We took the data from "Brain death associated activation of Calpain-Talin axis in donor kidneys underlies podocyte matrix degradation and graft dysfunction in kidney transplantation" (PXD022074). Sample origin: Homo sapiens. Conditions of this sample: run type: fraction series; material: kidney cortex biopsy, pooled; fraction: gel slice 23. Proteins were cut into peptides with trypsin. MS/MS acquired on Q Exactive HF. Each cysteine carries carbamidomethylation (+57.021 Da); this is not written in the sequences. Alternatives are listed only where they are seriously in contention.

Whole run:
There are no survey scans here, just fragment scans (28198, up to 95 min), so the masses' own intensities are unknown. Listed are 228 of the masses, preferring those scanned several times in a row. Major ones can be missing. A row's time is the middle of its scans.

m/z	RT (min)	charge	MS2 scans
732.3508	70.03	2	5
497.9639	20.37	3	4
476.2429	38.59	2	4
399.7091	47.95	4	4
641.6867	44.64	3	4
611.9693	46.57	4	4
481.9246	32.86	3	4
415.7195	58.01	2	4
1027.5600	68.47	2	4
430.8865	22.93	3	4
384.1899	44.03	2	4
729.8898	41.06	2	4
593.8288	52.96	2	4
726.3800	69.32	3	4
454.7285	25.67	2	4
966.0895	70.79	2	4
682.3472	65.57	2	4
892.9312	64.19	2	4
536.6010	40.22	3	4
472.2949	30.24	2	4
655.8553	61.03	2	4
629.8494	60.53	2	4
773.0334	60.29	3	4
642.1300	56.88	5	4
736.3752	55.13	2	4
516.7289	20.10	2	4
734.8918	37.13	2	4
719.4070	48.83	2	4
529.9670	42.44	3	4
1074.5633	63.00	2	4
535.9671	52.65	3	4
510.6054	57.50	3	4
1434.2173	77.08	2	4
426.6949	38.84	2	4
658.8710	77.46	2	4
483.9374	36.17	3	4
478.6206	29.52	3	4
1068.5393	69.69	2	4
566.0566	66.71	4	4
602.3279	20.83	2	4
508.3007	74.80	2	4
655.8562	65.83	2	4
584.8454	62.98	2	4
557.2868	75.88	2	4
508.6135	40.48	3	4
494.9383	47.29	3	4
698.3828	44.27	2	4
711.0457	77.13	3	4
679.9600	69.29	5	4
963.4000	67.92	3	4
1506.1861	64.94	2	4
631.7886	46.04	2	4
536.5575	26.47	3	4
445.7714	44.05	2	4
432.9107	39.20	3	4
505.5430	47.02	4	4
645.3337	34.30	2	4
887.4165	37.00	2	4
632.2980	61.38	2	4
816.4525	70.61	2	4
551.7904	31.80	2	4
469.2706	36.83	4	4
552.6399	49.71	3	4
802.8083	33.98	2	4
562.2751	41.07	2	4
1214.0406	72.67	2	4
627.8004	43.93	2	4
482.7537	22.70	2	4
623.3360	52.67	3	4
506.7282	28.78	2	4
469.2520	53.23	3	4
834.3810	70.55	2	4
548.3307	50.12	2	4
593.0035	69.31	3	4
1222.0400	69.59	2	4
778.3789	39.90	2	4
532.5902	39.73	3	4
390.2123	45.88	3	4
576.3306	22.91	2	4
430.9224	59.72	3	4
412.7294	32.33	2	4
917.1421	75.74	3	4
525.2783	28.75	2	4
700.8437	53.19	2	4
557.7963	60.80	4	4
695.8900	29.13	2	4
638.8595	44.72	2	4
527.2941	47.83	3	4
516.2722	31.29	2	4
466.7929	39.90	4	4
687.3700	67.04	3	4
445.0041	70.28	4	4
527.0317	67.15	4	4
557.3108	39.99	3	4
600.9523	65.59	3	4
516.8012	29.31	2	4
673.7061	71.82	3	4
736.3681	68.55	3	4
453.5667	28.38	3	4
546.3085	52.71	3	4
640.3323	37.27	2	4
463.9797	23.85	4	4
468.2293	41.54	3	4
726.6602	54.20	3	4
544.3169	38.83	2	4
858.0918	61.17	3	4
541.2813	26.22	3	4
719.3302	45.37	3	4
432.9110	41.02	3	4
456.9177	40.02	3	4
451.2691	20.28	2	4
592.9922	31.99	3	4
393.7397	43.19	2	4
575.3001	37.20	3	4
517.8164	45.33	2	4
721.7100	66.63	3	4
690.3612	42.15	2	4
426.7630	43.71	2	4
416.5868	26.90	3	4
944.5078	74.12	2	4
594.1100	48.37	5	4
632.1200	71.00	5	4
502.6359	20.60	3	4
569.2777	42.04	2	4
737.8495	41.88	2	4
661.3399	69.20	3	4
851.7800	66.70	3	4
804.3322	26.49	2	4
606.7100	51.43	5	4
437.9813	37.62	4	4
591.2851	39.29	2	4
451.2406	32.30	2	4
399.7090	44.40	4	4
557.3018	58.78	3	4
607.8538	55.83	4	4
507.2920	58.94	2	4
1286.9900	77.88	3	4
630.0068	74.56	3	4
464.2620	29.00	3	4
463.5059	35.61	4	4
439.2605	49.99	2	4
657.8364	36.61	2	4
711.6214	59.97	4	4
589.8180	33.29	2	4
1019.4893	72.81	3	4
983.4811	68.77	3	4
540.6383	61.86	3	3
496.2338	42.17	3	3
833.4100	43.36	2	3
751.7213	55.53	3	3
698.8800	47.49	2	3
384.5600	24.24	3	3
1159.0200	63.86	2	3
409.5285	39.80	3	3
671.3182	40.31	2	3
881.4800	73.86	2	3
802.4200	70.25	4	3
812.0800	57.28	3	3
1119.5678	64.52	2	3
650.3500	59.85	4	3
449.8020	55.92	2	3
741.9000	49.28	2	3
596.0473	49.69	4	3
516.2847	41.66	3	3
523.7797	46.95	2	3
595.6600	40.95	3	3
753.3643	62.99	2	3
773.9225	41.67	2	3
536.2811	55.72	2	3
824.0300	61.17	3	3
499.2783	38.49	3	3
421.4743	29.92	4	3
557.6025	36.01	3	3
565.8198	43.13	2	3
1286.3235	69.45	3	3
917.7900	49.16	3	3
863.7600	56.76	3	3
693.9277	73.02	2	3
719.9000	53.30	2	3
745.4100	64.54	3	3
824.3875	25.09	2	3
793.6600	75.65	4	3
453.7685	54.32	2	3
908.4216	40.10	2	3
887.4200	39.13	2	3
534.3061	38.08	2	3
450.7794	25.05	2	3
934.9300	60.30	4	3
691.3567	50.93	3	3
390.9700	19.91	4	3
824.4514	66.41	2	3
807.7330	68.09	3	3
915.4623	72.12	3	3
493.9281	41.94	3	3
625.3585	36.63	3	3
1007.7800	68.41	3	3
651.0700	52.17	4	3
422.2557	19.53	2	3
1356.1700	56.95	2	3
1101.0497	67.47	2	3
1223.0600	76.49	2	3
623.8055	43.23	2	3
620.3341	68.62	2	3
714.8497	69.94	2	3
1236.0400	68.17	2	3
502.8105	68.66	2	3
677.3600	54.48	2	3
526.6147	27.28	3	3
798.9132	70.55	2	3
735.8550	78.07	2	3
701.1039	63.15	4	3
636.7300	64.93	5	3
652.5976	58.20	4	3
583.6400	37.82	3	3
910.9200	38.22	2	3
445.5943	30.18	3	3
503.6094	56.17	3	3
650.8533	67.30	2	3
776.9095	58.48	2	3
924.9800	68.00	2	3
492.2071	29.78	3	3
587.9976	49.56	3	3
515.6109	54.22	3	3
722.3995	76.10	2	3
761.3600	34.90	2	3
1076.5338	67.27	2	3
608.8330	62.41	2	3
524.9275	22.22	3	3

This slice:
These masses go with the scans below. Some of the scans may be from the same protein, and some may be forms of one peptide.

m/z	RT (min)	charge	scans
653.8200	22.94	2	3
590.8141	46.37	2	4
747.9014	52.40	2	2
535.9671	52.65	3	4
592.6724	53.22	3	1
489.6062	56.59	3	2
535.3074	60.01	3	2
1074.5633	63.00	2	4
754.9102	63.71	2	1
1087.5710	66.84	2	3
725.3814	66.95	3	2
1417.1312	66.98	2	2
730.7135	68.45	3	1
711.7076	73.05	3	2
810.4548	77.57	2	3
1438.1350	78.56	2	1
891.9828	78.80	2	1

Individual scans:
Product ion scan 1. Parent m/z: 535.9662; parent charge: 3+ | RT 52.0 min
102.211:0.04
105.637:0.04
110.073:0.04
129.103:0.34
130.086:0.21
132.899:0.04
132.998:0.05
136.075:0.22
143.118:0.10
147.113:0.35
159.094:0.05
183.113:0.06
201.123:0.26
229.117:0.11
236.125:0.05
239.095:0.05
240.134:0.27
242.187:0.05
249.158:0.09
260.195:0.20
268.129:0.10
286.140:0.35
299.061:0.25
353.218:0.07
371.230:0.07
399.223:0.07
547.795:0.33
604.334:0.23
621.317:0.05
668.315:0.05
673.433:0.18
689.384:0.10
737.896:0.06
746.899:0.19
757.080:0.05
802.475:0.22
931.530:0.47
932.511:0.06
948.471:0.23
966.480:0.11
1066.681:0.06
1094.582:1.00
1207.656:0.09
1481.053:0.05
Ion assignments:
1094.582 → y9
931.530 → y8
286.140 → b3
147.113 → y1
129.103 → y1-H2O
547.795 → y9++
201.123 → a2
604.334 → y10++
136.075 → imm(Y)
802.475 → y7
130.086 → y1-NH3
260.195 → y2
746.899 → y13++
673.433 → y6
229.117 → b2
689.384 → y12++
268.129 → b3-H2O
1207.656 → y10
399.223 → b4
371.230 → a4
737.896 → y13-H2O++
242.187 → y2-H2O
Rank 1: IS(+27.99)GLIYEETRGVLK (85%)
From: Histone H4 (H4C1, P62805)

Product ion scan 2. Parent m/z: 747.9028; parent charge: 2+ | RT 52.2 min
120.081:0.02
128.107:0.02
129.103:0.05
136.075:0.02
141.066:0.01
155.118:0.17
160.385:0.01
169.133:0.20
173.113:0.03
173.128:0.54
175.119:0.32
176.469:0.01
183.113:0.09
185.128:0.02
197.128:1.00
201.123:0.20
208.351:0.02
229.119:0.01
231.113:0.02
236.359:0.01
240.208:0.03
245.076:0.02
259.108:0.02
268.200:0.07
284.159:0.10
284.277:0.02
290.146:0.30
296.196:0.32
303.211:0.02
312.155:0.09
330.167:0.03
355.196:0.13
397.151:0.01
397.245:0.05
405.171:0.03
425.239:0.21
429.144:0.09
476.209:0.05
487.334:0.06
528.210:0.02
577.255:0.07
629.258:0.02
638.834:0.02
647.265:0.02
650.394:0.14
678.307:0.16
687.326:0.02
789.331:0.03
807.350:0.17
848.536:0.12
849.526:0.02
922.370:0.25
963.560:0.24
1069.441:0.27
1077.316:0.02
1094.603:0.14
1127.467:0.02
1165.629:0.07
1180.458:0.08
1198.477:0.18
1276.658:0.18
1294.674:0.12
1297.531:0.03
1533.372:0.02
Ion assignments:
173.128 → a2
175.119 → y1
963.560 → y8
201.123 → b2
1276.658 → y11-H2O
650.394 → y5
1094.603 → y9
1294.674 → y11
848.536 → y7
183.113 → b2-H2O
312.155 → b3-H2O
1165.629 → y10
487.334 → y4
330.167 → b3
638.834 → y11-H2O++
303.211 → y2
629.258 → b6-H2O
136.075 → imm(Y)
647.265 → b6
Rank 1: TVT(+27.99)AMDVVYALKR (90%)
From: Histone H4 (H4C1, P62805)

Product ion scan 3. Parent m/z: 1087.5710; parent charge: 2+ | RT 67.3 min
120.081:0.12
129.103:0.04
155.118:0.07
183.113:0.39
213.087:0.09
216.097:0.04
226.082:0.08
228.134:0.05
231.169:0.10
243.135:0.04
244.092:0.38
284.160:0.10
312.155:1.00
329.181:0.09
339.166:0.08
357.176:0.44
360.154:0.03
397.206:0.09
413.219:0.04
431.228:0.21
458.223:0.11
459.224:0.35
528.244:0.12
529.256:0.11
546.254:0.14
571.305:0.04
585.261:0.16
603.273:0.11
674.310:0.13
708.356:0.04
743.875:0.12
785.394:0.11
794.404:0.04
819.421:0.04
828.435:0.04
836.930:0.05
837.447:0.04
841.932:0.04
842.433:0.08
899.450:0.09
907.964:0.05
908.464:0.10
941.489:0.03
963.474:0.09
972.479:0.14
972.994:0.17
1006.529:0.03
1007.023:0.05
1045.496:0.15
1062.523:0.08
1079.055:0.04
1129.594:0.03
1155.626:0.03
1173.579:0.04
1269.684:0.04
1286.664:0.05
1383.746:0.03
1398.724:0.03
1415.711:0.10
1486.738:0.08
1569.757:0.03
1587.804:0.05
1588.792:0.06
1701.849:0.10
Ion assignments:
312.155 → b3
357.176 → internal INE
183.113 → b2
244.092 → internal NE
459.224 → b4
431.228 → a4
585.261 → b6-H2O
1045.496 → b10
546.254 → b5
972.479 → b18++
674.310 → b7
120.081 → imm(F)
528.244 → b5-H2O
743.875 → b14++
785.394 → b15-H2O++
458.223 → internal TINE
603.273 → b6
284.160 → a3
231.169 → y2
1415.711 → b13
908.464 → b17++ iso1
963.474 → b18-H2O++
329.181 → internal TIN
899.450 → b17-NH3++
339.166 → internal INE-H2O
842.433 → b16-NH3++
226.082 → internal NE-H2O
1486.738 → b14
155.118 → a2
907.964 → b17++
228.134 → internal IN
1587.804 → b15
1286.664 → b12
841.932 → b16-H2O++
708.356 → b13++
1173.579 → b11
243.135 → internal LE
1079.055 → precursor-NH3++
794.404 → b15++
216.097 → internal SGA
Rank 1: (+26.02)-VGEFSGANKEKLEATINELV (90%)
From: Thioredoxin (TXN, P10599)

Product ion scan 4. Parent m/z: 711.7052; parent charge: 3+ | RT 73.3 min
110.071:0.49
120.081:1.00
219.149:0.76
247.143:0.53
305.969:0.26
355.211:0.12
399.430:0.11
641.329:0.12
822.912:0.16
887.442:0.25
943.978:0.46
Ion assignments:
120.081 → imm(F)
219.149 → a2
247.143 → b2
110.071 → imm(H)
943.978 → y16++
887.442 → y15++
822.912 → y14++
355.211 → y3
Rank 1: VFLENVIRDAVTYT(+27.99)EHAK (20%); else VFLENVIRDAVT(+27.99)YTEHAK (20%)
From: Histone H4 (H4C1, P62805), if the peptide is right

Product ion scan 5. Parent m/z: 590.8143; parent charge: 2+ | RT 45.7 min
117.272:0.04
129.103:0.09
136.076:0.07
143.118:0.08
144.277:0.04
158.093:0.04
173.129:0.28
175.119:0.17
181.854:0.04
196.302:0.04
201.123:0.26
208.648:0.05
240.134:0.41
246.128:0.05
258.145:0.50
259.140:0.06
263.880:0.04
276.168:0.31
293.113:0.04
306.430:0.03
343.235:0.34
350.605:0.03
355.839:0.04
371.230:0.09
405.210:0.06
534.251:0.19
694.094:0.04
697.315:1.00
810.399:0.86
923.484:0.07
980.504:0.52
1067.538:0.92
Ion assignments:
697.315 → y5
1067.538 → y9
810.399 → y6
980.504 → y8
258.145 → b3
240.134 → b3-H2O
343.235 → a4
276.168 → y2
173.129 → a2
201.123 → b2
534.251 → y4
175.119 → y1
371.230 → b4
136.076 → imm(Y)
923.484 → y7
259.140 → y2-NH3
405.210 → y3
293.113 → internal YE
158.093 → y1-NH3
Rank 1: ISGLIYEETR (99%)
From: Histone H4 (H4C1, P62805)

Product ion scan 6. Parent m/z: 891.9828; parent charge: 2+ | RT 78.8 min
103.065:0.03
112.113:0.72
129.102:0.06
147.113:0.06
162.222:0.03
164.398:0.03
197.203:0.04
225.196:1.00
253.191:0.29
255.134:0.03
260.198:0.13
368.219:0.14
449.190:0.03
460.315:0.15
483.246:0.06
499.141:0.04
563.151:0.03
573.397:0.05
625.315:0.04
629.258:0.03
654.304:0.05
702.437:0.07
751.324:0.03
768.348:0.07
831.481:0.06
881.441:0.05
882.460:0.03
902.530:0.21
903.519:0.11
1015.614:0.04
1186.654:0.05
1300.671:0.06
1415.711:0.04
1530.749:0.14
Ion assignments:
225.196 → a2
112.113 → a1
253.191 → b2
902.530 → y8
460.315 → y4
368.219 → b3
1530.749 → y14
260.198 → y2
702.437 → y6
768.348 → b7
831.481 → y7
147.113 → y1
129.102 → y1-H2O
483.246 → b4
573.397 → y5
654.304 → b6
881.441 → b8
1186.654 → y11
1015.614 → y9
1415.711 → y13
751.324 → b7-NH3
Rank 1: (+26.02)-LLDDNGNIAEELSILK (80%)
From: Selenoprotein F (SELENOF, O60613), if the peptide is right

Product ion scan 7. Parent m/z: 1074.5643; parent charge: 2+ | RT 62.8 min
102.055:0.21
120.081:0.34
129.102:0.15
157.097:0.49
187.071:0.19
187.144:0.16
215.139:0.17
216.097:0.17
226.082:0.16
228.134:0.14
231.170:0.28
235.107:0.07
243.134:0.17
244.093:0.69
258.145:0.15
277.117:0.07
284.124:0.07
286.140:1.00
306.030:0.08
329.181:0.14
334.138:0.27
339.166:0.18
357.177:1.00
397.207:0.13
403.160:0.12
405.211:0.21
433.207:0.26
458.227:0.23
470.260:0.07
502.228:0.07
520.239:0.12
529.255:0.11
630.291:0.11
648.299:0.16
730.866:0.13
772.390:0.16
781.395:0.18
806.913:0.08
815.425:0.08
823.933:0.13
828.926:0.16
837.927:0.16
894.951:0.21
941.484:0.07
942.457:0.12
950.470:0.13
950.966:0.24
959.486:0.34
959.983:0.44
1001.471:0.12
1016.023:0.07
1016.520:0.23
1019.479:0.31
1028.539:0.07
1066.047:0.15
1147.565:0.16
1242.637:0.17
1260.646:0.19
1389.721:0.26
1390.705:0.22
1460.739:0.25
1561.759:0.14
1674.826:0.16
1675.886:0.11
Relative to scan 3, this peptide measures about 26.01 Da lighter. The peaks in common include that scan's y2. Shifted by that mass: scan 3's b2 to 157.097, b3 to 286.140, b4 to 433.207, b5 to 520.239, b7 to 648.299.
Ion assignments:
357.177 → internal INE
286.140 → b3
244.093 → internal NE
157.097 → b2
959.983 → b18++ iso1
120.081 → imm(F)
959.486 → b18++
1019.479 → b10
231.170 → y2
334.138 → internal GEF
1389.721 → b13
433.207 → b4
1460.739 → b14
950.966 → b18-NH3++
1016.520 → y19-NH3++
458.227 → internal TINE
405.211 → a4
102.055 → imm(E)
894.951 → b17++
187.071 → internal GE
1260.646 → b12
339.166 → internal INE-H2O
781.395 → b15++
216.097 → internal SGA
1242.637 → b12-H2O
243.134 → internal LE
215.139 → internal TI
837.927 → b16++
772.390 → b15-H2O++
648.299 → b7
187.144 → internal TI-CO
1147.565 → b11
226.082 → internal NE-H2O
828.926 → b16-H2O++
129.102 → a2
258.145 → a3
1066.047 → precursor-NH3++
329.181 → internal TIN
228.134 → internal IN
1561.759 → b15
730.866 → b14++
950.470 → b18-H2O++
1001.471 → b10-H2O
520.239 → b5
630.291 → b7-H2O
1016.023 → b19++
277.117 → internal EF
470.260 → internal INEL
235.107 → internal FS
502.228 → b5-H2O
Rank 1: VGEFSGANKEKLEATINELV (99%)
From: Thioredoxin (TXN, P10599)

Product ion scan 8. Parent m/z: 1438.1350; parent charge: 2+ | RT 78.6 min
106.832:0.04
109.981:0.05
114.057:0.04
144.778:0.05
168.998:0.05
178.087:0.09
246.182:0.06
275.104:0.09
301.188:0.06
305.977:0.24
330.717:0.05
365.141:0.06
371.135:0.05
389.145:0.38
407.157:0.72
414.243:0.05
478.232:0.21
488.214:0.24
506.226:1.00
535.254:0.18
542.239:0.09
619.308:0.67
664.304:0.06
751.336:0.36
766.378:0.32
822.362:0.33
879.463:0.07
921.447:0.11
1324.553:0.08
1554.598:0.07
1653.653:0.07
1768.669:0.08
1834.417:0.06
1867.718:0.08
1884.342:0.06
Ion assignments:
506.226 → b4
407.157 → b3
619.308 → b5
389.145 → b3-H2O
751.336 → y6
822.362 → y7
766.378 → b6
488.214 → b4-H2O
478.232 → a4
535.254 → y4
921.447 → y8
275.104 → b2-H2O
178.087 → a1
1324.553 → y11
879.463 → b7
1653.653 → y14
1554.598 → y13
246.182 → y2
664.304 → y5
Rank 1: (+42.01)-YSNVIFLEVDVDDCQDVASECEVK (90%)
From: Thioredoxin (TXN, P10599)

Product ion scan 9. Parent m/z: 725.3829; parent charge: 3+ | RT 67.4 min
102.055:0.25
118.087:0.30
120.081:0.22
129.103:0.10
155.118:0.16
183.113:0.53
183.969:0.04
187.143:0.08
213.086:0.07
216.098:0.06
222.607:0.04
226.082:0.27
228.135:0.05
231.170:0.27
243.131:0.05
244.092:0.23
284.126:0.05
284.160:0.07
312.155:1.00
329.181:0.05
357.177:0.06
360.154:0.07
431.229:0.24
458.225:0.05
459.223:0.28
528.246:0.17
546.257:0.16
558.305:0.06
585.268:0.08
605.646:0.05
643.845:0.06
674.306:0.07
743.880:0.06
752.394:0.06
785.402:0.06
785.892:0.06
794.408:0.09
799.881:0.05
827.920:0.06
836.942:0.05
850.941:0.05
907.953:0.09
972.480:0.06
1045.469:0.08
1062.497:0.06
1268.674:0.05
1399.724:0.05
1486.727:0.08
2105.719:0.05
The same neutral mass as scan 3, in a different charge state and at about the same time. Recurring here: that scan's b5, b7, b14, b14++, b15++, b17++, b18++ and y2.
Ion assignments:
312.155 → b3
183.113 → b2
118.087 → y1
459.223 → b4
231.170 → y2
226.082 → internal NE-H2O
102.055 → imm(E)
431.229 → a4
244.092 → internal NE
120.081 → imm(F)
528.246 → b5-H2O
155.118 → a2
546.257 → b5
907.953 → b17++
794.408 → b15++
1486.727 → b14
585.268 → b6-H2O
284.160 → a3
674.306 → b7
785.402 → b15-H2O++
785.892 → b15-NH3++
357.177 → internal INE
216.098 → internal SGA
743.880 → b14++
972.480 → b18++
643.845 → b12++
228.135 → internal IN
329.181 → internal TIN
243.131 → internal LE
850.941 → b16++
1268.674 → b12-H2O
458.225 → internal TINE
Rank 1: (+26.02)-VGEFSGANKEKLEATINELV (90%)
From: Thioredoxin (TXN, P10599)

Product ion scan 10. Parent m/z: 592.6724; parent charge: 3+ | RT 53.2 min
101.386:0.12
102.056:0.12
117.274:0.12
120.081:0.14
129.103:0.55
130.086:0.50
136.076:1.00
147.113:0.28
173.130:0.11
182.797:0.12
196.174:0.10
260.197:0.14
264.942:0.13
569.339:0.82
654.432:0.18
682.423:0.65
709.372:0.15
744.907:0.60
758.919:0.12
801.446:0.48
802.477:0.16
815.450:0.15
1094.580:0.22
Ion assignments:
136.076 → imm(Y)
569.339 → b5
682.423 → b6
129.103 → y1-H2O
130.086 → y1-NH3
147.113 → y1
1094.580 → y9
654.432 → a6
802.477 → y7
709.372 → b12++
815.450 → b14++
260.197 → y2
102.056 → imm(E)
Rank 1: (+42.01)-RISGLIYEETRGVLK (35%)
From: Histone H4 (H4C1, P62805), if the peptide is right

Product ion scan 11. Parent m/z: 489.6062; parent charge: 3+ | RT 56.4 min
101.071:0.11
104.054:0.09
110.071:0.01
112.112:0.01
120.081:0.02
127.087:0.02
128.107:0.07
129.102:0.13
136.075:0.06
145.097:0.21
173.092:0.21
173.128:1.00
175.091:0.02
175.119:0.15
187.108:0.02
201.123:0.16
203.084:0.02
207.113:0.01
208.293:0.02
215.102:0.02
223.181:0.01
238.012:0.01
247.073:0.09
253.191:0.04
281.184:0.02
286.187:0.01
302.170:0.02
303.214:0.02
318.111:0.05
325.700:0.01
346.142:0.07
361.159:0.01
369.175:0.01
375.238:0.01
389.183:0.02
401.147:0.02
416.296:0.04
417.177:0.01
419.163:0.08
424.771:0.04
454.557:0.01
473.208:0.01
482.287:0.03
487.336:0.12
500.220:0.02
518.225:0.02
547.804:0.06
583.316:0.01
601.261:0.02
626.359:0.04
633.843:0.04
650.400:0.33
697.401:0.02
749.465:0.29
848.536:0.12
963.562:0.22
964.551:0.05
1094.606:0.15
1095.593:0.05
Against scan 2, this peptide measures about 27.99 Da lighter. Recurring here: that scan's b2, y1, y2, y4, y5, y7, y8 and y9. Shifted by that mass: that scan's b3 to 302.170.
Ion assignments:
173.128 → a2
650.400 → y5
749.465 → y6
963.562 → y8
145.097 → internal TA-CO
173.092 → internal TA
201.123 → b2
175.119 → y1
1094.606 → y9
848.536 → y7
487.336 → y4
104.054 → imm(M)
247.073 → internal MD
346.142 → internal MDV
136.075 → imm(Y)
547.804 → y9++
318.111 → internal AMD
424.771 → y7++
416.296 → y3
633.843 → y11++
482.287 → y8++
187.108 → internal DV-CO
175.091 → internal AM-CO
303.214 → y2
215.102 → internal DV
601.261 → b6-H2O
203.084 → internal AM
302.170 → b3
325.700 → y5++
286.187 → y2-NH3
375.238 → y6++
583.316 → y10++
417.177 → internal AMDV
Rank 1: TVTAMDVVYALKR (99%)
From: Histone H4 (H4C1, P62805)

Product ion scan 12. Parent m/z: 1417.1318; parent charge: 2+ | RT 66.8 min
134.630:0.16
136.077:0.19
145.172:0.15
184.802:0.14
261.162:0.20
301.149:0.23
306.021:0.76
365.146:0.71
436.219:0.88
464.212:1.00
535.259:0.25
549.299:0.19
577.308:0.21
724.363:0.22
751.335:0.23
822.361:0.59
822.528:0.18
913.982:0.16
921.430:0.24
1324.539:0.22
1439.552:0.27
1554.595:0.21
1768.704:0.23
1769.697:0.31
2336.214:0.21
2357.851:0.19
Relative to scan 8, the neutral mass is about 42.01 Da lighter. The peaks in common include scan 8's y4, y6, y7, y8, y11 and y13. Shifted by that mass: scan 8's b3 to 365.146, b4 to 464.212, b5 to 577.308, b6 to 724.363.
Ion assignments:
464.212 → b4
436.219 → a4
365.146 → b3
822.361 → y7
1769.697 → y15 iso1
1439.552 → y12
535.259 → y4
921.430 → y8
301.149 → internal SNV
1768.704 → y15
751.335 → y6
1324.539 → y11
724.363 → b6
1554.595 → y13
577.308 → b5
549.299 → a5
136.077 → imm(Y)
Rank 1: YSNVIFLEVDVDDCQDVASECEVK (99%)
From: Thioredoxin (TXN, P10599)

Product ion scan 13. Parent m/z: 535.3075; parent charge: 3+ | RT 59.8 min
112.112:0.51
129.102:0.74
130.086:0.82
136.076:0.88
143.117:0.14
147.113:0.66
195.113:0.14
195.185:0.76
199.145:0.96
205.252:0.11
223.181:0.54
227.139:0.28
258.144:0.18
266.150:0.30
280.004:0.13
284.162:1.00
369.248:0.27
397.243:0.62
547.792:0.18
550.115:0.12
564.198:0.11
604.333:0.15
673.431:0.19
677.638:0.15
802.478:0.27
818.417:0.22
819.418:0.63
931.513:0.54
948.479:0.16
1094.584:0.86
Against scan 1, this peptide measures about 1.98 Da lighter. Shared peaks include scan 1's y1, y6, y7, y8, y9, y9++ and y10++. Shifted by that mass: that scan's b2 to 227.139, b3 to 284.162, b4 to 397.243.
Ion assignments:
284.162 → b3
199.145 → a2
136.076 → imm(Y)
1094.584 → y9
130.086 → y1-NH3
129.102 → y1-H2O
147.113 → y1
397.243 → b4
931.513 → y8
112.112 → a1
266.150 → b3-H2O
227.139 → b2
369.248 → a4
802.478 → y7
673.431 → y6
547.792 → y9++
258.144 → internal SGL
604.333 → y10++
Rank 1: (+26.02)-ISGLIYEETRGVLK (85%)
From: Histone H4 (H4C1, P62805)

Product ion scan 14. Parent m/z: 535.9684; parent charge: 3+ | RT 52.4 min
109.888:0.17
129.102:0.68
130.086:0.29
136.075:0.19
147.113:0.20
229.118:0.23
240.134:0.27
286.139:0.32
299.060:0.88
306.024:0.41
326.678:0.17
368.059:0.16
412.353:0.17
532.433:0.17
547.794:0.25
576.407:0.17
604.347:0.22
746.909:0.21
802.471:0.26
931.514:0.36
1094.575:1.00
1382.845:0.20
The same precursor as scan 1 and at about the same time. The peaks in common include that scan's b3, y1, y7, y8, y9, y9++, y10++ and y13++.
Ion assignments:
1094.575 → y9
129.102 → y1-H2O
931.514 → y8
286.139 → b3
130.086 → y1-NH3
802.471 → y7
547.794 → y9++
229.118 → b2
604.347 → y10++
746.909 → y13++
147.113 → y1
136.075 → imm(Y)
Rank 1: IS(+27.99)GLIYEETRGVLK (85%)
From: Histone H4 (H4C1, P62805)

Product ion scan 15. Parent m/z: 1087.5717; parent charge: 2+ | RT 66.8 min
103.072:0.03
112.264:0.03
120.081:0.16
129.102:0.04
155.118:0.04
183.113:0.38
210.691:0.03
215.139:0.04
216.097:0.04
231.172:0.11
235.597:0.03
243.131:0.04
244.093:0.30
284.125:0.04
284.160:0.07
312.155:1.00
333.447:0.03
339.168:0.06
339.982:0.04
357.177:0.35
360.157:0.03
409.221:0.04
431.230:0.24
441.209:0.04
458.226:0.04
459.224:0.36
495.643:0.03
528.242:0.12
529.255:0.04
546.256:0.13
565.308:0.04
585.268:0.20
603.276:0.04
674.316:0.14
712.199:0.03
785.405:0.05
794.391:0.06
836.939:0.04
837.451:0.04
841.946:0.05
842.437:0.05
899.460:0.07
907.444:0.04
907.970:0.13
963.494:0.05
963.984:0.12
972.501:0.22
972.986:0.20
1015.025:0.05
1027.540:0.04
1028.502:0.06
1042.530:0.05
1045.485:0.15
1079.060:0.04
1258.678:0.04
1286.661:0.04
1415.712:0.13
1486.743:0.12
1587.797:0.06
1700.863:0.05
Same precursor as scan 3 and at about the same time. The peaks in common include scan 3's b12, b13, b14, b15, b15++, b17++, b18++ and y2.
Ion assignments:
312.155 → b3
183.113 → b2
459.224 → b4
357.177 → internal INE
244.093 → internal NE
431.230 → a4
972.501 → b18++
585.268 → b6-H2O
120.081 → imm(F)
1045.485 → b10
674.316 → b7
907.970 → b17++
546.256 → b5
1415.712 → b13
528.242 → b5-H2O
1486.743 → b14
963.984 → b18-NH3++
231.172 → y2
284.160 → a3
899.460 → b17-NH3++
1587.797 → b15
339.168 → internal INE-H2O
794.391 → b15++
1700.863 → b16
842.437 → b16-NH3++
963.494 → b18-H2O++
785.405 → b15-H2O++
841.946 → b16-H2O++
1286.661 → b12
155.118 → a2
458.226 → internal TINE
215.139 → internal TI
603.276 → b6
441.209 → b4-H2O
1258.678 → y11
1079.060 → precursor-NH3++
216.097 → internal SGA
Rank 1: (+26.02)-VGEFSGANKEKLEATINELV (90%)
From: Thioredoxin (TXN, P10599)

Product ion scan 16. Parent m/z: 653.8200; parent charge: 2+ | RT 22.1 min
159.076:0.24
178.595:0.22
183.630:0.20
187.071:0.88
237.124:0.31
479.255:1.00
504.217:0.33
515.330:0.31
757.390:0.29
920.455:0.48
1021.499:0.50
Ion assignments:
187.071 → b2
1021.499 → y8
920.455 → y7
757.390 → y6
159.076 → a2
Rank 1: DAVTYTEH(+15.99)AKR (35%)
From: Histone H4 (H4C1, P62805), if the peptide is right

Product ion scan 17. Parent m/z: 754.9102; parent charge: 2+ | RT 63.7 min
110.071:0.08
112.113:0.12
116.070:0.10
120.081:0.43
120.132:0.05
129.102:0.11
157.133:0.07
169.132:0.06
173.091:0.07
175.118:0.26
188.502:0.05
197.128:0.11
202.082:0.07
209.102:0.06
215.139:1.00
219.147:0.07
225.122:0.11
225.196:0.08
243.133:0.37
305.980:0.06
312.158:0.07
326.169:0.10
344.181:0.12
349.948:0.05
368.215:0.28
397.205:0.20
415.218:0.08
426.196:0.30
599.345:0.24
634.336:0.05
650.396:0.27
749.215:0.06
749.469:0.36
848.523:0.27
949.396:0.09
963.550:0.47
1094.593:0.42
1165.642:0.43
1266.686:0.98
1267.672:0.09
Relative to scan 11, the neutral mass is about 42.01 Da heavier. Shared peaks include that scan's y1, y5, y6, y7, y8 and y9. Shifted by that mass: scan 11's b2 to 243.133, b3 to 344.181.
Ion assignments:
215.139 → a2
1266.686 → y11
963.550 → y8
1165.642 → y10
1094.593 → y9
243.133 → b2
749.469 → y6
848.523 → y7
650.396 → y5
175.118 → y1
397.205 → b4-H2O
344.181 → b3
225.122 → b2-H2O
326.169 → b3-H2O
116.070 → a1
415.218 → b4
173.091 → internal TA
Rank 1: (+42.01)-TVTAMDVVYALKR (75%)
From: Histone H4 (H4C1, P62805), if the peptide is right

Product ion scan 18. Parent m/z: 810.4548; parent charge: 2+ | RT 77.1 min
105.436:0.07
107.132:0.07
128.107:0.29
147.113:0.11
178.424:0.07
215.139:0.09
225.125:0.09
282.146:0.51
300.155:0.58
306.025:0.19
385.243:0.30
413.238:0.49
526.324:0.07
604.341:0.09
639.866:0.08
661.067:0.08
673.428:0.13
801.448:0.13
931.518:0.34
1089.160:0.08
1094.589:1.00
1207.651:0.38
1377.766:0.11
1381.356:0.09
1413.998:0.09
Against scan 14, the neutral mass is about 14.01 Da heavier. Shared peaks include scan 14's y1, y8, y9 and y10++. Shifted by that mass: scan 14's b3 to 300.155.
Ion assignments:
1094.589 → y9
300.155 → b3
282.146 → b3-H2O
413.238 → b4
1207.651 → y10
931.518 → y8
385.243 → a4
128.107 → a1
673.428 → y6
801.448 → precursor-H2O++
147.113 → y1
1377.766 → y12
225.125 → b2-H2O
604.341 → y10++
215.139 → a2
526.324 → b5
Rank 1: (+42.01)-ISGLIYEETRGVLK (90%)
From: Histone H4 (H4C1, P62805)

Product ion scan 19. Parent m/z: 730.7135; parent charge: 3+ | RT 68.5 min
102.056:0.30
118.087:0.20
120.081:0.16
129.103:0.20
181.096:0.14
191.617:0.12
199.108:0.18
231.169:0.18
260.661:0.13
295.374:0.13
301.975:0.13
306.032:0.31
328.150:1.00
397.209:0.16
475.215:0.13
Ion assignments:
328.150 → b3
102.056 → imm(E)
118.087 → y1
231.169 → y2
199.108 → b2
120.081 → imm(F)
181.096 → b2-H2O
475.215 → b4
Rank 1: (+42.01)-VGEFSGANKEKLEATINELV (40%)
From: Thioredoxin (TXN, P10599), if the peptide is right

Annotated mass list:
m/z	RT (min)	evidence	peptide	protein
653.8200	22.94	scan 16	DAVTYTEH(+15.99)AKR (only a guess)	H4C1, if the peptide is right
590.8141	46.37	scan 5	ISGLIYEETR	H4C1
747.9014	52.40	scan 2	TVT(+27.99)AMDVVYALKR	H4C1
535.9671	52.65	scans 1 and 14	IS(+27.99)GLIYEETRGVLK	H4C1
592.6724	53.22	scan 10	(+42.01)-RISGLIYEETRGVLK (only a guess)	H4C1, if the peptide is right
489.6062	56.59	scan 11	TVTAMDVVYALKR	H4C1
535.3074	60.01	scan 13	(+26.02)-ISGLIYEETRGVLK	H4C1
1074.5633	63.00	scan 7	VGEFSGANKEKLEATINELV	TXN
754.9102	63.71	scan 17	(+42.01)-TVTAMDVVYALKR (uncertain)	H4C1, if the peptide is right
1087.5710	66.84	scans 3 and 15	(+26.02)-VGEFSGANKEKLEATINELV	TXN
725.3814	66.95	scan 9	(+26.02)-VGEFSGANKEKLEATINELV	TXN
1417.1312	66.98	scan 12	YSNVIFLEVDVDDCQDVASECEVK	TXN
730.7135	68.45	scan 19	(+42.01)-VGEFSGANKEKLEATINELV (only a guess)	TXN, if the peptide is right
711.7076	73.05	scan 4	VFLENVIRDAVTYT(+27.99)EHAK (only a guess)	H4C1, if the peptide is right
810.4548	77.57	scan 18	(+42.01)-ISGLIYEETRGVLK	H4C1
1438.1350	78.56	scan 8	(+42.01)-YSNVIFLEVDVDDCQDVASECEVK	TXN
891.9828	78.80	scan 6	(+26.02)-LLDDNGNIAEELSILK (uncertain)	SELENOF, if the peptide is right

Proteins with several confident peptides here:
- Scans 1, 2, 5, 11, 13, 14 and 18: 3 peptides of Histone H4 (H4C1, P62805). These scans cover residues 47-60 and 81-93 of its 103 residues. Scans 4, 10, 16 and 17 may belong here too.
- Scans 3, 7, 8, 9, 12 and 15: 2 peptides of Thioredoxin (TXN, P10599). These scans cover residues 49-72 and 86-105 of its 105 residues. Scan 19 may belong here too.